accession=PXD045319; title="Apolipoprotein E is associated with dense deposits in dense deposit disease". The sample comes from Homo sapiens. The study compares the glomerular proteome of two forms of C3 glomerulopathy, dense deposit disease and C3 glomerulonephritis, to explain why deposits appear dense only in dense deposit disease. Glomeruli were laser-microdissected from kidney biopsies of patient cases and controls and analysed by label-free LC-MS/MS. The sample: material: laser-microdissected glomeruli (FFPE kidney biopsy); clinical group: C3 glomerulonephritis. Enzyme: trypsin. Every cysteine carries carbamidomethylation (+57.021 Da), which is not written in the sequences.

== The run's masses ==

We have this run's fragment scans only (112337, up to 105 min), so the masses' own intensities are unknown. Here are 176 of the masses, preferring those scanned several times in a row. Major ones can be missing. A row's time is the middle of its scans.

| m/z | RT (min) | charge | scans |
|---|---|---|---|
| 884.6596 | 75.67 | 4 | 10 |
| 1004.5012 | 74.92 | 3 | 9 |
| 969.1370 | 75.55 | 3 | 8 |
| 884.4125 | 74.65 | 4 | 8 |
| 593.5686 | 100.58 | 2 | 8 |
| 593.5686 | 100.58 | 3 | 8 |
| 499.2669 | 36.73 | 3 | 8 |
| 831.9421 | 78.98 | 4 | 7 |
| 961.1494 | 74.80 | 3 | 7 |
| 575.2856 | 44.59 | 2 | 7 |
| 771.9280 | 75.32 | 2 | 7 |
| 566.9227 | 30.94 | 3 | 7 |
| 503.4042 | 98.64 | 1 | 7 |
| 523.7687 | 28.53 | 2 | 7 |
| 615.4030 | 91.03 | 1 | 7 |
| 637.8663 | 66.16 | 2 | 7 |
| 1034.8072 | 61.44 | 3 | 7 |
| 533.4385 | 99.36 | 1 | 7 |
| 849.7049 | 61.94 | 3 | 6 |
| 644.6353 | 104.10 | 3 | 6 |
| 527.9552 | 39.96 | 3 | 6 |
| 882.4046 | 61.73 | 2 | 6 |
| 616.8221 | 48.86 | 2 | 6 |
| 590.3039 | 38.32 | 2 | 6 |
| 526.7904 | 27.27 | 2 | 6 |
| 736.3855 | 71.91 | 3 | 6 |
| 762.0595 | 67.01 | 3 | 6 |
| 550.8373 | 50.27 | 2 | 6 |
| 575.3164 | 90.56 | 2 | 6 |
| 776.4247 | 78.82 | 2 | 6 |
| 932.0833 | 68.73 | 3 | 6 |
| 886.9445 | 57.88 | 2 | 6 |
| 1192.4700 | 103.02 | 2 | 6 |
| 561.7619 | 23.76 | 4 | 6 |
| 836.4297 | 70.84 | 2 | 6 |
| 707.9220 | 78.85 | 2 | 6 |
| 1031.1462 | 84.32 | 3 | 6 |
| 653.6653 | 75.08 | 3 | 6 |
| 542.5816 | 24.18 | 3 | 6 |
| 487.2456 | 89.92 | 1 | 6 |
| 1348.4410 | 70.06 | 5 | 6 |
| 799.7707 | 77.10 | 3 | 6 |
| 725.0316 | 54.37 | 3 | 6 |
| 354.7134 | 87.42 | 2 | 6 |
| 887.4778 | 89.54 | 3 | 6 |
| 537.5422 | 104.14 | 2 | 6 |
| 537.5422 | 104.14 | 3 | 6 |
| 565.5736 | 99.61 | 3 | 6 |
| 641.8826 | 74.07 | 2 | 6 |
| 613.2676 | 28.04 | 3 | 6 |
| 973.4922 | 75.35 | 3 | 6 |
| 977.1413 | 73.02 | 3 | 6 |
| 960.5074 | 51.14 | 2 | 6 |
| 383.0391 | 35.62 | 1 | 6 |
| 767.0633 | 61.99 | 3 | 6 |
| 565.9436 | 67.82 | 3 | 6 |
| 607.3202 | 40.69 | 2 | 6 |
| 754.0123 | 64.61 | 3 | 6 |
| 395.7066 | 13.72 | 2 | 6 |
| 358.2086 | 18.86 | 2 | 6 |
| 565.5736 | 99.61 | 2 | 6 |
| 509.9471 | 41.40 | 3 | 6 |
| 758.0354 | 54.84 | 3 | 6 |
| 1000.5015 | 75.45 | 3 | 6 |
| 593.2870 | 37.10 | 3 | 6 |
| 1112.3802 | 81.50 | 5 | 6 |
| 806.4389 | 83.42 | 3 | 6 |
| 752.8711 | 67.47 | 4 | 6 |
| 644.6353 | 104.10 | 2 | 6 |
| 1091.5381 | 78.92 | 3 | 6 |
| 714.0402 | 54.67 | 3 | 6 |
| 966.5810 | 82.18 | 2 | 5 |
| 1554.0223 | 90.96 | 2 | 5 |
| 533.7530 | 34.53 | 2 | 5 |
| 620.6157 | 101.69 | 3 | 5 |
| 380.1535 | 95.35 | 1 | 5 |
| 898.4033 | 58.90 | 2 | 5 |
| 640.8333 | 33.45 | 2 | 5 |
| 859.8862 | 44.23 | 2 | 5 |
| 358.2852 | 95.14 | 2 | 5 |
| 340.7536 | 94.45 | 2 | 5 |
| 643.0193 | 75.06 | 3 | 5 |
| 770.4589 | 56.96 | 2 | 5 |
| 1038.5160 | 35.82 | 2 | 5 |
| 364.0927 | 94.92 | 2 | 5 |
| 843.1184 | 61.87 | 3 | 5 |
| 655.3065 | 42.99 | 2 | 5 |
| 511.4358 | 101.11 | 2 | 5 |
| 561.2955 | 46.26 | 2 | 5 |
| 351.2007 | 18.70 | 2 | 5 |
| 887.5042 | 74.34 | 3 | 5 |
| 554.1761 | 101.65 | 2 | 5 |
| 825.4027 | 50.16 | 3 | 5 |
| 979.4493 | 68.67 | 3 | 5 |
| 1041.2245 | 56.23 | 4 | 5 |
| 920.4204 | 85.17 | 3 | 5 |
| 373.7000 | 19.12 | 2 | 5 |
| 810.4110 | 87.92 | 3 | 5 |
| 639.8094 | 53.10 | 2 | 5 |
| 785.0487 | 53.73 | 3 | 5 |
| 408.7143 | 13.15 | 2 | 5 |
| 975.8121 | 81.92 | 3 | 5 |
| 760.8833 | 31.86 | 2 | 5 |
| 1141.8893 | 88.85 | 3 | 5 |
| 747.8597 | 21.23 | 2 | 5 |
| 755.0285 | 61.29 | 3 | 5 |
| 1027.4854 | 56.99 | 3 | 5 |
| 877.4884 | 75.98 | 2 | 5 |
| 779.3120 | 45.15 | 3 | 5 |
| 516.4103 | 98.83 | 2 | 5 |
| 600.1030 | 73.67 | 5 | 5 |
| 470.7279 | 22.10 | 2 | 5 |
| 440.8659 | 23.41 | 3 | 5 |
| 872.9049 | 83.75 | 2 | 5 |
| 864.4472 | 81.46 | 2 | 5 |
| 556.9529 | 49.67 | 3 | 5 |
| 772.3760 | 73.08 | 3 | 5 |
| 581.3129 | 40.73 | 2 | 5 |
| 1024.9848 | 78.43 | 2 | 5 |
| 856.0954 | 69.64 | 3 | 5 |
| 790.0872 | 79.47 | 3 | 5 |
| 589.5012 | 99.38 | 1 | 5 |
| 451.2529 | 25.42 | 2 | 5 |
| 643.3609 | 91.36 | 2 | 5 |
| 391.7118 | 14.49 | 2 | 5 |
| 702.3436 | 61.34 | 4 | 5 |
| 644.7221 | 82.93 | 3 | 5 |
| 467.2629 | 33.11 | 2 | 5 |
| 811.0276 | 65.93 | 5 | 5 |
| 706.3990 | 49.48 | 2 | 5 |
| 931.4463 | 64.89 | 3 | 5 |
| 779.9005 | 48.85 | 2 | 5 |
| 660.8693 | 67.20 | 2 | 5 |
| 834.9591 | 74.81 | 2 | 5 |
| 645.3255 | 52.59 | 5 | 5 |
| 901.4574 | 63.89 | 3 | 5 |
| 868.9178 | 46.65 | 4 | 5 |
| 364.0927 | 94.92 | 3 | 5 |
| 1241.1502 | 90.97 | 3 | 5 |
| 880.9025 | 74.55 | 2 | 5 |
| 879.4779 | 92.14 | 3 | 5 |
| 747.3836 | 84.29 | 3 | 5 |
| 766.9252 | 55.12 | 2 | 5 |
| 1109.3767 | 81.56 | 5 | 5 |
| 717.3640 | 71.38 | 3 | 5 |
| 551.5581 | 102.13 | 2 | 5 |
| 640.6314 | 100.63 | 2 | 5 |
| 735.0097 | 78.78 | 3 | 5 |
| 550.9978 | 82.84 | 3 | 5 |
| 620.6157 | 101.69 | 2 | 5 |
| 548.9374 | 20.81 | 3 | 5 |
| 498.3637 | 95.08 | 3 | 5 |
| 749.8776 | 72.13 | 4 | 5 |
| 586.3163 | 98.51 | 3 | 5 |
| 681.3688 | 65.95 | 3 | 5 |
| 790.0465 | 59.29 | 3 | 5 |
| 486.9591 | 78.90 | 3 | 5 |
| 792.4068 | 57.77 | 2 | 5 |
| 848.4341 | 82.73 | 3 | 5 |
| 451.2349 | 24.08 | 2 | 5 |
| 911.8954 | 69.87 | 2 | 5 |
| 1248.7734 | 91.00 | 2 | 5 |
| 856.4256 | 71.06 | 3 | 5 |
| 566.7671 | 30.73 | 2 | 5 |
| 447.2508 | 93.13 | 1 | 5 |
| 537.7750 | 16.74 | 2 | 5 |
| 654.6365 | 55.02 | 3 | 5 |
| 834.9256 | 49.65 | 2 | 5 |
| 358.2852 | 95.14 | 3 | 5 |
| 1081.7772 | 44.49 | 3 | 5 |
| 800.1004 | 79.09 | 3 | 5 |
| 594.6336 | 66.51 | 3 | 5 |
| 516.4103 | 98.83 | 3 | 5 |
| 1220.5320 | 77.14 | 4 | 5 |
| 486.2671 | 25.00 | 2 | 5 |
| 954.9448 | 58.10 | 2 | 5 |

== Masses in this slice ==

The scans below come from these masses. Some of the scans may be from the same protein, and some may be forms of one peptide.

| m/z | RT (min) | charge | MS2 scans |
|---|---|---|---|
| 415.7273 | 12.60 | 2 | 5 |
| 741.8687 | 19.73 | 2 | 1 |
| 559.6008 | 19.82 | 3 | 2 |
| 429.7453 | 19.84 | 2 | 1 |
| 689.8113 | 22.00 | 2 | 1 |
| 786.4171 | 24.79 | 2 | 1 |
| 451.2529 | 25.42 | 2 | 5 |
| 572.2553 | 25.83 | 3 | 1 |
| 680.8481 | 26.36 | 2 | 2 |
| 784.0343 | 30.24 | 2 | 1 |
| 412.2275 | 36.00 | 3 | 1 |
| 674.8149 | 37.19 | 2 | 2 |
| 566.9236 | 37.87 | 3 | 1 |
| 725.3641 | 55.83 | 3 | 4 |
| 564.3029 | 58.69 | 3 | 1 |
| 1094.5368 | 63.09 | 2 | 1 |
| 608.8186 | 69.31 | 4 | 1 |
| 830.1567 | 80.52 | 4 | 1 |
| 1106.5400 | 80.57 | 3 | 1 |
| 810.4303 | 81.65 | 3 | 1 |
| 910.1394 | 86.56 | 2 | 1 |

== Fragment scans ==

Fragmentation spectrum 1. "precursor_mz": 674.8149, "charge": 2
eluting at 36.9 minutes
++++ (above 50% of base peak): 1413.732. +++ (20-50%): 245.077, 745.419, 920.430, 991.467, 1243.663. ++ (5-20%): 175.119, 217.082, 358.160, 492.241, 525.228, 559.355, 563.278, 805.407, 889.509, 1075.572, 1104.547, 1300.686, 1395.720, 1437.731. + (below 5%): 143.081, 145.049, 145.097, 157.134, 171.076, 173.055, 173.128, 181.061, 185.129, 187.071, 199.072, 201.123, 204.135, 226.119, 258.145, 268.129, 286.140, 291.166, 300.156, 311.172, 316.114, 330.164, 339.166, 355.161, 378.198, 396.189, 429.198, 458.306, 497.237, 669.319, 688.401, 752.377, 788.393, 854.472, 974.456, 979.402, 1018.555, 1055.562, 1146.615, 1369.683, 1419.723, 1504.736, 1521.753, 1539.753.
Peak annotations:
ion	m/z
y2 +GK	204.135
y3 +S	291.166
y4 +S	378.198
y5 +N	492.241
y6 +A	563.278
y8 +EI	805.407
y9 +D	920.430
y10 +A	991.467
y11 +L	1104.547
b2 +DE	245.077
b3 +L	358.160
b4 +A	429.198
a2	217.082
a3	330.164
internal-LAD	300.156
internal-ADE	316.114
Candidate: DELADEIANSSGK (near certain)
From: Myosin-9 (MYH9, P35579)

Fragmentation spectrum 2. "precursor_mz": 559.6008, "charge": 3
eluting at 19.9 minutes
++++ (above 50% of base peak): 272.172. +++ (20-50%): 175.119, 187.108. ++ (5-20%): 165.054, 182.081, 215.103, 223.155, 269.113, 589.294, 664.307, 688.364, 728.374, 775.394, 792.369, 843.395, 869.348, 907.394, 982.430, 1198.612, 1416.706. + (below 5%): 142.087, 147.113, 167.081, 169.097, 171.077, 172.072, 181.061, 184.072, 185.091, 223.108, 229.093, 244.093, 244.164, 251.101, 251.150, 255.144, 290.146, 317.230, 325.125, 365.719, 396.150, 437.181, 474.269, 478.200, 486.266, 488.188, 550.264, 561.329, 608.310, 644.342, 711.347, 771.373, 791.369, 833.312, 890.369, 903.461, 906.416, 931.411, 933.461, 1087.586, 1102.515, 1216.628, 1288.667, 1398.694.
Peak annotations:
ion	m/z
y1 +R	175.119
y5(2+)	365.719
y8 +LED	1087.586
y9 +E	1216.628
y10(2+) +A	644.342
y11 +E	1416.706
y9-18	1198.612
y11-18	1398.694
Candidate: EMEAELEDERK(me)QR (long shot); EMEAELEDER(me)KQR (long shot)
From: Myosin-9 (MYH9, P35579), if the peptide is right

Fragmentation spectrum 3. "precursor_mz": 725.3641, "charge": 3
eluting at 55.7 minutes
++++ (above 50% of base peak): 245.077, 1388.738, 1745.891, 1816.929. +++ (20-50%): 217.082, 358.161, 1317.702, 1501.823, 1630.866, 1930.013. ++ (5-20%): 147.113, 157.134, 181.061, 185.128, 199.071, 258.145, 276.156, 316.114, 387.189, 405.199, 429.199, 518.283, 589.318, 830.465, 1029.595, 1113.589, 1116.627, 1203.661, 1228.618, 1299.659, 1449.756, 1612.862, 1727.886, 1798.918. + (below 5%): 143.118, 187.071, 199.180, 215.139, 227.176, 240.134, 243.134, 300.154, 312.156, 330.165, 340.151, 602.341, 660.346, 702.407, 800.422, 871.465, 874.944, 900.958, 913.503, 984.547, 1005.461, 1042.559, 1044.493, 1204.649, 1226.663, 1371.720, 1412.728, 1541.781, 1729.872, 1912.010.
Against scan 1, the neutral mass is about 825.46 Da heavier. Shared peaks include that scan's b2, b3 and b4. Moved by the same mass: that scan's y2 to 1029.595 (y10 here), y3 to 1116.627 (y11 here), y4 to 1203.661 (y12 here), y5 to 1317.702 (y13 here), y6 to 1388.738 (y14 here).
Peak annotations:
ion	m/z
y1 +K	147.113
y2 +E	276.156
y3 +E	405.199
y4 +L	518.283
y5 +A	589.318
y6 +L	702.407
y8 +GA	830.465
y10 +GK(me)	1029.595
y11 +S	1116.627
y12 +S	1203.661
y13 +N	1317.702
y14 +A	1388.738
y15 +I	1501.823
y16 +E	1630.866
y17 +D	1745.891
y18 +A	1816.929
y19 +L	1930.013
b2 +DE	245.077
b3 +L	358.161
b4 +A	429.199
y2-18	258.145
y3-18	387.189
y14-17	1371.720
y16-18	1612.862
y17-18	1727.886
y18-18	1798.918
y19-18	1912.010
b3-18	340.151
a2	217.082
a3	330.165
internal-LA-28	157.134
internal-LA	185.128
internal-AD	187.071
internal-EL-28	215.139
internal-EL	243.134
internal-LAD	300.154
internal-ADE	316.114
Candidate: DELADEIANSSGK(me)GALALEEK (very likely)
From: Myosin-9 (MYH9, P35579)

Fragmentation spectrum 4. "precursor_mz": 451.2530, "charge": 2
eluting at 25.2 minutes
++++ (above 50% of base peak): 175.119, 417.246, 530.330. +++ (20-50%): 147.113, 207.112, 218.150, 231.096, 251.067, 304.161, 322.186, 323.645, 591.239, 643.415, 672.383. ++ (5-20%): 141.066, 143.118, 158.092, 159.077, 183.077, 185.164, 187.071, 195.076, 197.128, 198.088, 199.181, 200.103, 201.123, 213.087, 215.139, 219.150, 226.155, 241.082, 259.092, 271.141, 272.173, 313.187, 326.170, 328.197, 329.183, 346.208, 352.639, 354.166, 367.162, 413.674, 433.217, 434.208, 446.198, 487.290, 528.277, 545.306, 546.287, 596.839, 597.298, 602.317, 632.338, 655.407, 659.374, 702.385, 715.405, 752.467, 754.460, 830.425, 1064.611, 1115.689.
Peak annotations:
ion	m/z
y1 +K	147.113
y2 +A	218.150
y3 +Q	346.208
y4 +A	417.246
y5 +L	530.330
y6 +I	643.415
b2 +EE	259.092
y2-17	201.123
y3-18	328.197
y3-17	329.183
b2-18	241.082
b3-18	354.166
a2	231.096
internal-AQA	271.141
internal-LAQ	313.187
Candidate: EEILAQAK (near certain)
From: Myosin-9 (MYH9, P35579)

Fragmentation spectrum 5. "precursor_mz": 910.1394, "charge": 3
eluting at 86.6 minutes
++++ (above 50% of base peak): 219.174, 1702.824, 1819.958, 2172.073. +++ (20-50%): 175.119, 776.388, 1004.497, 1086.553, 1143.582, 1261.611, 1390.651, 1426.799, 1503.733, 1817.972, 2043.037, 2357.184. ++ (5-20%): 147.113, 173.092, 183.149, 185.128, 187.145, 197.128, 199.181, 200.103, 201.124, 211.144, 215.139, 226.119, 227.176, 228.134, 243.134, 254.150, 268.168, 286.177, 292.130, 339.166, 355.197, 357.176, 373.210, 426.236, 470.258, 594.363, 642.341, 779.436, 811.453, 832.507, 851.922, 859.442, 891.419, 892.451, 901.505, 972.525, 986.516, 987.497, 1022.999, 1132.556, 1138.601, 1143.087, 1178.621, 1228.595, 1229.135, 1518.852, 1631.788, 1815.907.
Peak annotations:
ion	m/z
y1 +R	175.119
y6	776.388
y7 +D	891.419
y8 +L	1004.497
y9 +Q	1132.556
y10 +E	1261.611
y11 +E	1390.651
y12 +L	1503.733
y13 +Q	1631.788
y14 +A	1702.824
y14(2+)	851.922
y15 +I	1815.907
y16(2+) +K(fo)	986.516
y17 +A	2043.037
y18 +E	2172.073
y18(2+)	1086.553
y19(2+) +L	1143.087
y20(2+) +A	1178.621
y21(2+) +T	1229.135
b4	373.210
b3-18	254.150
b4-18	355.197
b5-18	426.236
b17-18	1819.958
internal-TA	173.092
internal-AL	185.128
internal-IT-28	187.145
internal-IT-18	197.128
internal-AQ	200.103
internal-SI	201.124
internal-IT	215.139
internal-AK(fo)	228.134
internal-LE	243.134
internal-ITA-18	268.168
internal-ITA	286.177
internal-EAK(fo)-18	339.166
internal-EAK(fo)	357.176
internal-LEAK(fo)	470.258
y19(2+) iso1	1143.582
Candidate: ASITALEAK(fo)IAQLEEQLDNETKER (very likely)
From: Myosin-9 (MYH9, P35579)

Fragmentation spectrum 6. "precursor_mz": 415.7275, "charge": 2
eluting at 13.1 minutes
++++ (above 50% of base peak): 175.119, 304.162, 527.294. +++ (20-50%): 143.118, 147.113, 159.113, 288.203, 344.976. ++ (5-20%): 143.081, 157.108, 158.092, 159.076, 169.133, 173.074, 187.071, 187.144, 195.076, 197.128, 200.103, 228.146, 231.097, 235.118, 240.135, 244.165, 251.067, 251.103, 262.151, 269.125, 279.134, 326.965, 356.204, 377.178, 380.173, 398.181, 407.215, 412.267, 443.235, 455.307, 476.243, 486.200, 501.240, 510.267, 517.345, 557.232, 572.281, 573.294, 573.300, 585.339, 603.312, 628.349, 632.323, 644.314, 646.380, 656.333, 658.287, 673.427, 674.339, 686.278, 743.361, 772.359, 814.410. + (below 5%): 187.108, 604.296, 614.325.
Peak annotations:
ion	m/z
y1 +R	175.119
y2 +E	304.162
y5 +ALD	603.312
y6 +A	674.339
b2 +RA	228.146
b4 +AL	412.267
b5 +D	527.294
b6 +E	656.333
y1-18	157.108
y1-17	158.092
b5-17	510.267
p-17(2+)	407.215
Candidate: RAALDER (very likely)
From: Scaffold attachment factor B1 (SAFB, Q15424)

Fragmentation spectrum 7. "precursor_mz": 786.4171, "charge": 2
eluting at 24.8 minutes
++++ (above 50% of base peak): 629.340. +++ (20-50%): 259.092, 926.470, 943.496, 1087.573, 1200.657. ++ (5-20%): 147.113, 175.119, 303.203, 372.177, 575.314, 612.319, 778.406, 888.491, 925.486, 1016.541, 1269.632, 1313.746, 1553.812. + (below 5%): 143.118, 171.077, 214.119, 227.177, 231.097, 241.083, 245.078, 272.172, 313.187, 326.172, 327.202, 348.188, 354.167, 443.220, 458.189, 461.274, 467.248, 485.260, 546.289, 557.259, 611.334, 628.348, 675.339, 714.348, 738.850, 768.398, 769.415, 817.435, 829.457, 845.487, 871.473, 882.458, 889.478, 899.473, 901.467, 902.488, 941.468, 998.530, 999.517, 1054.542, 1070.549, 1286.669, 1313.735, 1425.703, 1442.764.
Against scan 4, this peptide measures about 670.33 Da heavier. Recurring here: that scan's b2 and y1. Shifted by that mass: that scan's y2 to 888.491 (y7 here), y3 to 1016.541 (y8 here), y4 to 1087.573 (y9 here), y5 to 1200.657 (y10 here), y6 to 1313.746 (y11 here).
Peak annotations:
ion	m/z
y1 +K	147.113
y6	817.435
y7 +A	888.491
y8 +Q	1016.541
y9 +A	1087.573
y10 +L	1200.657
y11 +I	1313.746
y12 +E	1442.764
b2 +EE	259.092
b3 +I	372.177
b4 +L	485.260
b8	925.486
b9 +E	1054.542
b12 +NEK	1425.703
y8-18	998.530
y8-17	999.517
y9-17	1070.549
b2-18	241.083
b3-18	354.167
b4-18	467.248
a2	231.097
internal-LAQ	313.187
immonium K(ac)	143.118
Candidate: EEILAQAK(ac)ENEKK (likely); EEILAQAKENEK(ac)K (long shot)
From: Myosin-9 (MYH9, P35579)

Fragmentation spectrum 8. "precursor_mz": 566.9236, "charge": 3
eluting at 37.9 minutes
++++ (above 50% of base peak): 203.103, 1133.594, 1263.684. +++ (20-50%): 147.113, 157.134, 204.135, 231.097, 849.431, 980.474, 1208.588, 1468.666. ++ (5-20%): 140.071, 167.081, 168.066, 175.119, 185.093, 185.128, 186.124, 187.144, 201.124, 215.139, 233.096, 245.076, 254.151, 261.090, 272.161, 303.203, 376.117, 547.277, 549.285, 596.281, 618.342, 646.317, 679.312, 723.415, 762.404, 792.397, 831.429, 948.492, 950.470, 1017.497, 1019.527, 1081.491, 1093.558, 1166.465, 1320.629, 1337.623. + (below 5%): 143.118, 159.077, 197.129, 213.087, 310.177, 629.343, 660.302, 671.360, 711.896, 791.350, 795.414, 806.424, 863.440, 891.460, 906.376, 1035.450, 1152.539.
Peak annotations: no assignments
Candidate: unassigned

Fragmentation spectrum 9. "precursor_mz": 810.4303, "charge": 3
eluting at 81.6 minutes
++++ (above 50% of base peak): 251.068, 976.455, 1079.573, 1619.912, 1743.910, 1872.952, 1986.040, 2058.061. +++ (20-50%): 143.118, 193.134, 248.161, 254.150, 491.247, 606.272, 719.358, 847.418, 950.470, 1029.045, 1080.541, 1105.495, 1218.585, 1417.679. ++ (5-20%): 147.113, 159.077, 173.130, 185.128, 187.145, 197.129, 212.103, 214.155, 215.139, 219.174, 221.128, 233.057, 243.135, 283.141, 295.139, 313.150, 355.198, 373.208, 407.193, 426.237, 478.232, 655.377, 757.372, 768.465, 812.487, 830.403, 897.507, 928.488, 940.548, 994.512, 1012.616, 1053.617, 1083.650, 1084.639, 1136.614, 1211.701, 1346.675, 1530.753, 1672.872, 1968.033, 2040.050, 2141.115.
Compared with scan 5, this peptide measures about 299.13 Da lighter. The peaks in common include scan 5's b4. Moved by the same mass, divided by the ion's charge: scan 5's y17 to 1743.910 (y15 here), y18 to 1872.952 (y16 here), y20(2+) to 1029.045 (y18(2+) here), y21(2+) to 1079.573 (y19(2+) here).
Peak annotations:
ion	m/z
y1 +K	147.113
y2 +T	248.161
y4 +NE	491.247
y5 +D	606.272
y6 +L	719.358
y7 +Q	847.418
y8 +E	976.455
y9 +E	1105.495
y10 +L	1218.585
y12 +AQ	1417.679
y13 +I	1530.753
y14 +K(me)	1672.872
y15 +A	1743.910
y16 +E	1872.952
y17 +L	1986.040
y18(2+) +A	1029.045
y19(2+) +T	1079.573
b2 +AS	159.077
b4 +IT	373.208
b10	1012.616
b11 +A	1083.650
b12 +Q	1211.701
y13-17(2+)	757.372
y17-18	1968.033
y18-17	2040.050
y19-17	2141.115
b3-18	254.150
b4-18	355.198
b5-18	426.237
internal-AL	185.128
internal-IT-28	187.145
internal-IT-18	197.129
internal-AK(me)	214.155
internal-IT	215.139
internal-LE	243.135
Candidate: ASITALEAK(me)IAQLEEQLDNETK (very likely)
From: Myosin-9 (MYH9, P35579)

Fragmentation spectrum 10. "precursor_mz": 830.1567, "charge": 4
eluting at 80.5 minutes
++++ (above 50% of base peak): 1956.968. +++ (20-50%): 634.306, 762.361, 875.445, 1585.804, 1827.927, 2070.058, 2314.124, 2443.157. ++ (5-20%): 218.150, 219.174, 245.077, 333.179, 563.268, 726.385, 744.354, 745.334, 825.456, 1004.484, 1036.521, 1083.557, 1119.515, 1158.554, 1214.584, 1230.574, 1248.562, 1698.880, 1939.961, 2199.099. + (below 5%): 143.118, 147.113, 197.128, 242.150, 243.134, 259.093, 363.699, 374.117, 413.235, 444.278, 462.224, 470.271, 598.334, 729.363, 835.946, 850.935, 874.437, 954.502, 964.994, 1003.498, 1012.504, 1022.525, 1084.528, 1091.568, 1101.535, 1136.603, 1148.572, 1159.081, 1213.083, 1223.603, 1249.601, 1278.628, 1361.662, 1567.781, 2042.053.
Peak annotations:
ion	m/z
y1 +K	147.113
y2 +A	218.150
y3 +D	333.179
y4 +E	462.224
y5 +T	563.268
y6 +A	634.306
y7 +Q	762.361
y8 +L	875.445
y9 +E	1004.484
y10 +D	1119.515
y11 +E	1248.562
y12 +L	1361.662
b4	470.271
b5 +Q	598.334
b6 +Q	726.385
b6(2+)	363.699
b7 +V	825.456
b7(2+)	413.235
b8 +E	954.502
b9 +E	1083.557
b10 +M	1214.584
b13 +K(me)TQ	1585.804
b14 +L	1698.880
b15 +E	1827.927
b16 +E	1956.968
b17 +L	2070.058
b18 +E	2199.099
b19 +D	2314.124
b20 +E	2443.157
b21(2+) +L	1278.628
y7-18	744.354
y7-17	745.334
b13-18	1567.781
b16-17	1939.961
b19-18(2+)	1148.572
b20-18(2+)	1213.083
a17	2042.053
internal-QL	242.150
internal-LE	243.134
internal-ED	245.077
internal-EE	259.093
internal-EDE	374.117
Candidate: RALEQQVEEMK(me)TQLEELEDELQATEDAK (very likely)
From: Myosin-9 (MYH9, P35579)

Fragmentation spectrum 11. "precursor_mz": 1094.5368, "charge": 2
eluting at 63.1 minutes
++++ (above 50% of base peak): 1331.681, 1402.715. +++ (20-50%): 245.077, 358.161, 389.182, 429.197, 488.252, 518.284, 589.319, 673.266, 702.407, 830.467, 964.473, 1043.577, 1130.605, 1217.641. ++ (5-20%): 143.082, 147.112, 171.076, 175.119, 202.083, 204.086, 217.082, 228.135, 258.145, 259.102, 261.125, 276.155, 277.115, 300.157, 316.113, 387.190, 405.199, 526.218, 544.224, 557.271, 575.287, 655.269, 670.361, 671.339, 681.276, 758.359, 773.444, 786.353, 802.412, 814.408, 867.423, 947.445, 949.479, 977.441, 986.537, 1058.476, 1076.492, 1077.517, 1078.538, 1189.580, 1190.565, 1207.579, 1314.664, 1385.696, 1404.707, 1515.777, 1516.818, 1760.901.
Compared with scan 3, the neutral mass is about 13.99 Da heavier. Recurring here: that scan's b4, y1, y2, y3, y4, y5, y6 and y8. Moved by the same mass: that scan's y10 to 1043.577, y11 to 1130.605, y12 to 1217.641, y13 to 1331.681, y14 to 1402.715.
Peak annotations:
ion	m/z
y1 +K	147.112
y2 +E	276.155
y3 +E	405.199
y4 +L	518.284
y5 +A	589.319
y6 +L	702.407
y7 +A	773.444
y8 +G	830.467
y10 +GK(fo)	1043.577
y11 +S	1130.605
y12 +S	1217.641
y13 +N	1331.681
y14 +A	1402.715
b2 +DE	245.077
b3 +L	358.161
b4 +A	429.197
b5 +D	544.224
b6 +E	673.266
b7 +I	786.353
b10 +ANS	1058.476
y2-18	258.145
y3-18	387.190
y13-17	1314.664
y14-17	1385.696
y16-17(2+)	814.408
b5-18	526.218
a2	217.082
a7	758.359
internal-NS	202.083
internal-LAD	300.157
internal-ADE	316.113
Candidate: DELADEIANSSGK(fo)GALALEEK (very likely)
From: Myosin-9 (MYH9, P35579)

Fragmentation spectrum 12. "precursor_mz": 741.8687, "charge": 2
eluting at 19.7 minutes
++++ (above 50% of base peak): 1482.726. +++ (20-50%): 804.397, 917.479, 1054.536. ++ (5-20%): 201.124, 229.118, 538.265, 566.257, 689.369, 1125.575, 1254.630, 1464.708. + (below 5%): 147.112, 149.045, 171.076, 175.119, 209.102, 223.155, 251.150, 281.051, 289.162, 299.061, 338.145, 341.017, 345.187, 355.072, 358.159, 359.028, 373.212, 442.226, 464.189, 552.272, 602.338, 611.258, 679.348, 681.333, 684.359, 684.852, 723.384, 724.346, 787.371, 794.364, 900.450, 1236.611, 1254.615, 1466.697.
Peak annotations:
ion	m/z
y1 +R	175.119
y2 +N	289.162
y5 +ANK	602.338
y6 +S	689.369
y6(2+)	345.187
y7 +D	804.397
y8 +I	917.479
y9 +H	1054.536
y10 +A	1125.575
y11 +E	1254.615
y12(2+) +L	684.359
b2 +DL	229.118
b3 +E	358.159
b5 +AH	566.257
b6 +I	679.348
b7 +D	794.364
y7-17	787.371
y8-17	900.450
y11-18	1236.611
a2	201.124
a5	538.265
p	1482.726
internal-AH	209.102
internal-HI-28	223.155
internal-HI	251.150
internal-EAH	338.145
Candidate: DLEAHIDSANKNR (near certain)
From: Myosin-9 (MYH9, P35579)

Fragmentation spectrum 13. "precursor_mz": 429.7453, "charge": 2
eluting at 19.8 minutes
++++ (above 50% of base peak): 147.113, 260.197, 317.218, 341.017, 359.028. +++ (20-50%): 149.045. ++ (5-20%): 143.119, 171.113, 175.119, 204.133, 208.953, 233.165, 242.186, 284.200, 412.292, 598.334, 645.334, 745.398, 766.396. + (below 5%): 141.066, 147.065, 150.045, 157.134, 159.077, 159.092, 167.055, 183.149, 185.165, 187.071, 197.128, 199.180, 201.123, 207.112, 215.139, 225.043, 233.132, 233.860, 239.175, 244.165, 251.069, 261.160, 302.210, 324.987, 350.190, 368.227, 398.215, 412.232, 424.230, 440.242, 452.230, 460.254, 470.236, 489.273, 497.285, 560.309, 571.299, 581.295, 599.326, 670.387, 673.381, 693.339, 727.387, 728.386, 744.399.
Peak annotations:
ion	m/z
y1 +K	147.113
y3 +NH	398.215
y4 +V	497.285
y5 +T	598.334
y6 +F	745.398
b2 +IF	261.160
y6-18	727.387
a2	233.165
Candidate: IFTVNHK (toss-up)

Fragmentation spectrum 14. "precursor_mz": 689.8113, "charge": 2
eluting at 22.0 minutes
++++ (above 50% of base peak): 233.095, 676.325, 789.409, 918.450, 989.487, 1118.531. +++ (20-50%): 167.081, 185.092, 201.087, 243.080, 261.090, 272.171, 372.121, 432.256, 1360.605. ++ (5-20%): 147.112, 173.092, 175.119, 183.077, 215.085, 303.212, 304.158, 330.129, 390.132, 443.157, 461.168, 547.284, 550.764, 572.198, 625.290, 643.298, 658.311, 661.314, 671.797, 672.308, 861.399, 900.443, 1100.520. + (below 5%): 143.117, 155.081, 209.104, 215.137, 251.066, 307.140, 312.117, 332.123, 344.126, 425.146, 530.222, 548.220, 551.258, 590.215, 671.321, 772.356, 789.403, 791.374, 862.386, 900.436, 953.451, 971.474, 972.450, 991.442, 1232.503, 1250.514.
Peak annotations:
ion	m/z
y1 +K	147.112
y2 +R	303.212
y3 +E	432.256
y4 +D	547.284
y5 +E	676.325
y6 +L	789.409
y7 +E	918.450
y8 +A	989.487
y9 +E	1118.531
y10(2+) +M	625.290
b2 +EM	261.090
b3 +E	390.132
b4 +A	461.168
b5 +E	590.215
b10	1232.503
y5-18	658.311
y7-18	900.443
y8-18	971.474
y9-18	1100.520
y9-18(2+)	550.764
y9-17(2+)	551.258
b2-18	243.080
b3-18	372.121
b4-18	443.157
b5-18	572.198
a2	233.095
internal-EA-28	173.092
internal-EA-18	183.077
internal-EA	201.087
internal-EAE-18	312.117
internal-EAE	330.129
internal-EDER	530.222
Candidate: EMEAELEDERK (near certain)
From: Myosin-9 (MYH9, P35579)

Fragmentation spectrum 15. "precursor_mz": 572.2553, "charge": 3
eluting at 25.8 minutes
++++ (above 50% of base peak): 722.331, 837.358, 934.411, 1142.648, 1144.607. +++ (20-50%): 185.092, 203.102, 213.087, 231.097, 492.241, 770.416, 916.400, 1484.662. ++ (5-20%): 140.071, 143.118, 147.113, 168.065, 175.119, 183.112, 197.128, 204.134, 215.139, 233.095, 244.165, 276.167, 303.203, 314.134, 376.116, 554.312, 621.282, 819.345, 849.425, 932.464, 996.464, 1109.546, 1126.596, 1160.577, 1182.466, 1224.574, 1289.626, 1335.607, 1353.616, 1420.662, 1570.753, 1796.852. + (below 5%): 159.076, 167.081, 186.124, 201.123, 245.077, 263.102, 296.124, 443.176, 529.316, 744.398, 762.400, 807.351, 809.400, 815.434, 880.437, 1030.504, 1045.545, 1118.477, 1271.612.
Peak annotations:
ion	m/z
y1 +K	147.113
y2 +G	204.134
y3 +V	303.203
y7	762.400
y8 +S	849.425
y9 +M(ox)	996.464
y10 +L	1109.546
y11 +D	1224.574
y12 +E	1353.616
y13 +M	1484.662
y14(2+) +E	807.351
b2 +TE	231.097
y2-18	186.124
y9-64	932.464
y10-64	1045.545
y11-64	1160.577
y12-64	1289.626
y12-18	1335.607
y13-64	1420.662
b2-18	213.087
a2	203.102
internal-MED	376.116
Candidate: TEMEDLM(ox)SSK(me)DDVGK (likely); TEMEDLM(ox)SSKD(me)DVGK (long shot); TEMEDLM(ox)SSKDD(me)VGK (long shot)
From: Myosin-9 (MYH9, P35579)

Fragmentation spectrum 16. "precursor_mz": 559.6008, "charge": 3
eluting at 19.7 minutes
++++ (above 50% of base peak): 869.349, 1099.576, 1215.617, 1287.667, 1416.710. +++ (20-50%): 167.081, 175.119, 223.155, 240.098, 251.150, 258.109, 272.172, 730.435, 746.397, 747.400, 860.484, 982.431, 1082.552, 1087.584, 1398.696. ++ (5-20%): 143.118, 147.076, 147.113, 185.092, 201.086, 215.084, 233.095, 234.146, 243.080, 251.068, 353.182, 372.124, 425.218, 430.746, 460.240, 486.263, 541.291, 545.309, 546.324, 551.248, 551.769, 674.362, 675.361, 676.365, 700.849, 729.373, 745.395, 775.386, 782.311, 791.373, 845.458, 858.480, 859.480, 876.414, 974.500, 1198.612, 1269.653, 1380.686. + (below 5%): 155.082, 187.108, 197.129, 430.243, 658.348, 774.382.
Compared with scan 14, this peptide measures about 298.17 Da heavier. Shifted by that mass: scan 14's y3 to 730.435 (y5 here), y4 to 845.458 (y6 here), y5 to 974.500 (y7 here), y6 to 1087.584 (y8 here), y8 to 1287.667 (y10 here).
Peak annotations:
ion	m/z
y1 +R	175.119
y5	730.435
y6 +D	845.458
y7 +E	974.500
y8 +L	1087.584
y10 +AE	1287.667
y11 +E	1416.710
y12(2+) +M	774.382
y9-18	1198.612
y10-18	1269.653
y11-18	1398.696
b2-18	243.080
b3-18	372.124
a2	233.095
Candidate: EMEAELEDERK(me)QR (likely); EMEAELEDER(me)KQR (long shot); EMEAELEDE(me)RKQR (long shot)
From: Myosin-9 (MYH9, P35579)

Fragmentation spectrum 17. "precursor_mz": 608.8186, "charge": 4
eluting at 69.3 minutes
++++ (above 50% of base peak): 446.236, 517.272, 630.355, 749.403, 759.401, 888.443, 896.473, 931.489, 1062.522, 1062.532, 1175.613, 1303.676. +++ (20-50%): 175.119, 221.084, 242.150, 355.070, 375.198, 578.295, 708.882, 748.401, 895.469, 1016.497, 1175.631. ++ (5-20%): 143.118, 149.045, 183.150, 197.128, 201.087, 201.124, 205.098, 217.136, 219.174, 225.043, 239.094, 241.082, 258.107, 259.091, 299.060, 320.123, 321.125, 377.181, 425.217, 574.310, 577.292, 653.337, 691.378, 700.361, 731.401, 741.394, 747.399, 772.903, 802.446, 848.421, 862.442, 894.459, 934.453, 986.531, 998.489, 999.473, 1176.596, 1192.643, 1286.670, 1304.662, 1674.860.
Peak annotations:
ion	m/z
y1 +R	175.119
y3 +AE	375.198
y4 +A	446.236
y5 +A	517.272
y6 +L	630.355
y7 +E	759.401
y8 +E	888.443
y9 +Q	1016.497
b7	802.446
b8 +E	931.489
b9 +M	1062.532
b10 +I	1175.613
b11 +Q	1303.676
b12(2+) +L	708.882
y7-18	741.394
y9-18	998.489
y9-17	999.473
b12-17(2+)	700.361
internal-EA	201.087
internal-EE-18	241.082
internal-IQ	242.150
internal-QE	258.107
internal-EE	259.091
Candidate: K(me)LKSMEAEMIQLQEELAAAER (very likely)
From: Myosin-9 (MYH9, P35579)

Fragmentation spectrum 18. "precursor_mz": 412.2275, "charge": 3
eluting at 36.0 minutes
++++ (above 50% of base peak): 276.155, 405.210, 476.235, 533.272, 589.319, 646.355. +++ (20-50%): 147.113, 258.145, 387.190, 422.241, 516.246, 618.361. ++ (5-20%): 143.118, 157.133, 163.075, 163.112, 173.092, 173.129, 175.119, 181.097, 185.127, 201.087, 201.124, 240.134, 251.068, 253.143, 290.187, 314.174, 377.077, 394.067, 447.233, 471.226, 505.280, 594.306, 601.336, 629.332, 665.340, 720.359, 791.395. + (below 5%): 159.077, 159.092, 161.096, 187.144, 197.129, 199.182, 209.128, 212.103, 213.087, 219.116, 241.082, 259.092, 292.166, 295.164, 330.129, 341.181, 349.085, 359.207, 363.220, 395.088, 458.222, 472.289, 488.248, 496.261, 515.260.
Peak annotations:
ion	m/z
y1 +K	147.113
y5	589.319
y5(2+)	295.164
b4	533.272
b5 +I	646.355
b8(2+) +AEE	488.248
b4-18	515.260
b4-17	516.246
b5-17	629.332
a4	505.280
a5	618.361
internal-AEE	330.129
Candidate: QFEKIAEELK (very likely)
From: Synaptonemal complex protein 1 (SYCP1, Q15431)

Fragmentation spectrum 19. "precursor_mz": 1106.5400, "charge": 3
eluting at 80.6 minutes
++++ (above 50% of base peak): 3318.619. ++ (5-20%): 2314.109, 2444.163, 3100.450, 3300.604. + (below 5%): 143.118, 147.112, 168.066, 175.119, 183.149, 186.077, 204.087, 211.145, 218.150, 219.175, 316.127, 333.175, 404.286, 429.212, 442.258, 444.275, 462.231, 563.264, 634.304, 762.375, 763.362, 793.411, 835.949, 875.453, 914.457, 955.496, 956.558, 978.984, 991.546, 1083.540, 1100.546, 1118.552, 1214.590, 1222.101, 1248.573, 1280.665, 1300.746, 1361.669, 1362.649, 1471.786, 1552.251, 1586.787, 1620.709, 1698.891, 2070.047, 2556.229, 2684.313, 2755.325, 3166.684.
The same neutral mass as scan 10, at another charge and at about the same time. Shared peaks include that scan's y2, y3, y5, y6, y7, y8, y11 and y12.
Peak annotations:
ion	m/z
y1 +K	147.112
y2 +A	218.150
y3 +D	333.175
y5 +TE	563.264
y6 +A	634.304
y7 +Q	762.375
y8 +L	875.453
y11 +EDE	1248.573
y12 +L	1361.669
b9	1083.540
b10 +M	1214.590
b13(2+) +K(me)TQ	793.411
b14 +L	1698.891
b15(2+) +E	914.457
b16(2+) +E	978.984
b17 +L	2070.047
b19 +ED	2314.109
b20(2+) +E	1222.101
b21 +L	2556.229
b22 +Q	2684.313
b23 +A	2755.325
b26 +TED	3100.450
p-18(3+)	1100.546
Candidate: RALEQQVEEMK(me)TQLEELEDELQATEDAK (very likely)
From: Myosin-9 (MYH9, P35579)

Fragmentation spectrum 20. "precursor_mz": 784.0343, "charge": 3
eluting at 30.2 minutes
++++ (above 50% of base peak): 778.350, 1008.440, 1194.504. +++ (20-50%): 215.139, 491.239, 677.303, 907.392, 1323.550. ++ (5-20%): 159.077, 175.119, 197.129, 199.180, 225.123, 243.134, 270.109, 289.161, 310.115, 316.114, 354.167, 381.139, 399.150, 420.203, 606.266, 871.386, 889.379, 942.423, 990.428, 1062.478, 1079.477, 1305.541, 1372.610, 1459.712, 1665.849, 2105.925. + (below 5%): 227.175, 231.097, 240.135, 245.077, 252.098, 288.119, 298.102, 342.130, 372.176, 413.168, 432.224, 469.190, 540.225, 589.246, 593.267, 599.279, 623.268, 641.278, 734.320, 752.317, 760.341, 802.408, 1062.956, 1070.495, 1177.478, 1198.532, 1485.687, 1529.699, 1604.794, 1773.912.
Peak annotations:
ion	m/z
y1 +R	175.119
y5	599.279
y8 +SGQ	871.386
y9 +A	942.423
y10 +Q	1070.495
y11 +Q	1198.532
y13 +SS	1372.610
y14 +L	1485.687
y20(2+)	1062.478
b2 +LL	227.175
y20-18	2105.925
b21-18(2+)	1079.477
a2	199.180
p-17(3+)	778.350
Candidate: LLEGEDAHLSSQQASGQSYSSR (very likely)
From: Keratin, type I cytoskeletal 16 (KRT16, P08779) (or a close relative), a common contaminant
Further peaks fit a co-eluting peptide: ELEDATETADAMNR, charge 2, m/z 783.34; its peaks: b2 243.134, y2 289.161, b3 372.176, y3 420.203, y4 491.239, y5 606.266, y6 677.303, b8 889.379, y8 907.392, y9 1008.440, y11 1194.504, y12 1323.550

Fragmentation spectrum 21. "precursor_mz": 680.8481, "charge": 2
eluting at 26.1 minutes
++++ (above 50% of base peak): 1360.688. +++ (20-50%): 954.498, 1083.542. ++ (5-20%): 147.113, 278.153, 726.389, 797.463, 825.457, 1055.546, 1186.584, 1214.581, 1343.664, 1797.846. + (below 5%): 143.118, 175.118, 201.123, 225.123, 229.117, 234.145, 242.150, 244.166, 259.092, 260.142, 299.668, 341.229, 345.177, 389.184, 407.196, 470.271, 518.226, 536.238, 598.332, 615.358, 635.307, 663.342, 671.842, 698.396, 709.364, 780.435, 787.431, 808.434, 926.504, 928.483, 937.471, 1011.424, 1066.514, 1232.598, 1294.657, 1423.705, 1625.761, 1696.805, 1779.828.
Against scan 10, the neutral mass is about 1956.92 Da lighter. The peaks in common include scan 10's b4, b5, b6, b7, b8, b9, b10 and y1.
Peak annotations:
ion	m/z
y1 +K	147.113
y2 +M	278.153
y3 +E	407.196
y4 +E	536.238
y5 +V	635.307
b3 +RAL	341.229
b4 +E	470.271
b5 +Q	598.332
b5(2+)	299.668
b6 +Q	726.389
b7 +V	825.457
b8 +E	954.498
b9 +E	1083.542
b10 +M	1214.581
y2-18	260.142
y3-18	389.184
y4-18	518.226
y10-18	1186.584
b6-17	709.364
b7-17	808.434
b8-17	937.471
b9-17	1066.514
a6	698.396
a7	797.463
a8	926.504
a9	1055.546
p-18(2+)	671.842
p	1360.688
internal-VE-28	201.123
internal-VE	229.117
internal-EE	259.092
Candidate: RALEQQVEEMK (near certain)
From: Myosin-9 (MYH9, P35579)

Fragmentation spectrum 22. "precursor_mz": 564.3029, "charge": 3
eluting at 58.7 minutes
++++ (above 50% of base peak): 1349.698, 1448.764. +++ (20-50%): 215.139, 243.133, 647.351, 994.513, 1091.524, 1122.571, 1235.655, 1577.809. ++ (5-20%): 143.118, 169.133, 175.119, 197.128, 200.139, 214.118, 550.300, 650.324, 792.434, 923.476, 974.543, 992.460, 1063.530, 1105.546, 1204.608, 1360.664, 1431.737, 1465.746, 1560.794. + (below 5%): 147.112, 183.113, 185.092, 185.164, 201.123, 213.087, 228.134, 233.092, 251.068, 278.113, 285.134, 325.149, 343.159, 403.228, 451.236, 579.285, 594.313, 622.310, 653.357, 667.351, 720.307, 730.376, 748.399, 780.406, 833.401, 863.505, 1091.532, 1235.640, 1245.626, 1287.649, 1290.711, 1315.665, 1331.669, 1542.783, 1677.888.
Peak annotations:
ion	m/z
y1 +R	175.119
y4 +QFE	579.285
y5 +A	650.324
y6 +K(me)	792.434
y7 +M	923.476
y8 +A	994.513
y9 +Q	1122.571
y10 +L	1235.655
y11 +N	1349.698
y12 +V	1448.764
y13 +E	1577.809
b2 +LE	243.133
y9-17	1105.546
y12-17	1431.737
y13-17	1560.794
y13-18(2+)	780.406
a2	215.139
internal-NL-28	200.139
internal-VN	214.118
internal-NL	228.134
internal-EVN-18	325.149
internal-EVN	343.159
Candidate: LEVNLQAMK(me)AQFER (very likely)
From: Myosin-9 (MYH9, P35579)

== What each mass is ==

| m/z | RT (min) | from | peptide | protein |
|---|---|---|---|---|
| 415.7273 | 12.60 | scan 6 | RAALDER | SAFB |
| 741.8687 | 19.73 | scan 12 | DLEAHIDSANKNR | MYH9 |
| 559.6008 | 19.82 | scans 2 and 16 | EMEAELEDERK(me)QR (site uncertain) | MYH9 |
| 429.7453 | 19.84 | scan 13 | IFTVNHK (uncertain) | - |
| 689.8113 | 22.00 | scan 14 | EMEAELEDERK | MYH9 |
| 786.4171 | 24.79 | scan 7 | EEILAQAK(ac)ENEKK (site uncertain) | MYH9 |
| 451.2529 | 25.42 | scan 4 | EEILAQAK | MYH9 |
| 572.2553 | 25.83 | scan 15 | TEMEDLM(ox)SSK(me)DDVGK (site uncertain) | MYH9 |
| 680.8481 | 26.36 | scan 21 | RALEQQVEEMK | MYH9 |
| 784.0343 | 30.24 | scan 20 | LLEGEDAHLSSQQASGQSYSSR | KRT16 (or a close relative), a contaminant |
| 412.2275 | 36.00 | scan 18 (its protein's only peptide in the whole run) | QFEKIAEELK | SYCP1 (rests on one peptide) |
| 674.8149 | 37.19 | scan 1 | DELADEIANSSGK | MYH9 |
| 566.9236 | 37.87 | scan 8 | no label | - |
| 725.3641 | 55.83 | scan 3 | DELADEIANSSGK(me)GALALEEK | MYH9 |
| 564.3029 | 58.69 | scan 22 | LEVNLQAMK(me)AQFER | MYH9 |
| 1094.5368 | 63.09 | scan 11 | DELADEIANSSGK(fo)GALALEEK | MYH9 |
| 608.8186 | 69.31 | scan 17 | K(me)LKSMEAEMIQLQEELAAAER | MYH9 |
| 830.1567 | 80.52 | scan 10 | RALEQQVEEMK(me)TQLEELEDELQATEDAK | MYH9 |
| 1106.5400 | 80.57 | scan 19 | RALEQQVEEMK(me)TQLEELEDELQATEDAK | MYH9 |
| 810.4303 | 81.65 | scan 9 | ASITALEAK(me)IAQLEEQLDNETK | MYH9 |
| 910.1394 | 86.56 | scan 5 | ASITALEAK(fo)IAQLEEQLDNETKER | MYH9 |

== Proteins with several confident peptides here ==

- Scans 1, 3, 4, 5, 7, 9, 10, 11, 12, 14, 15, 16, 17, 19, 21 and 22: 14 peptides of Myosin-9 (MYH9, P35579). These scans cover residues 1504-1518, 1528-1555, 1558-1571, 1593-1605, 1621-1633, 1662-1694, 1704-1724 and 1807-1830 of its 1960 residues. Scan 2 may belong here too.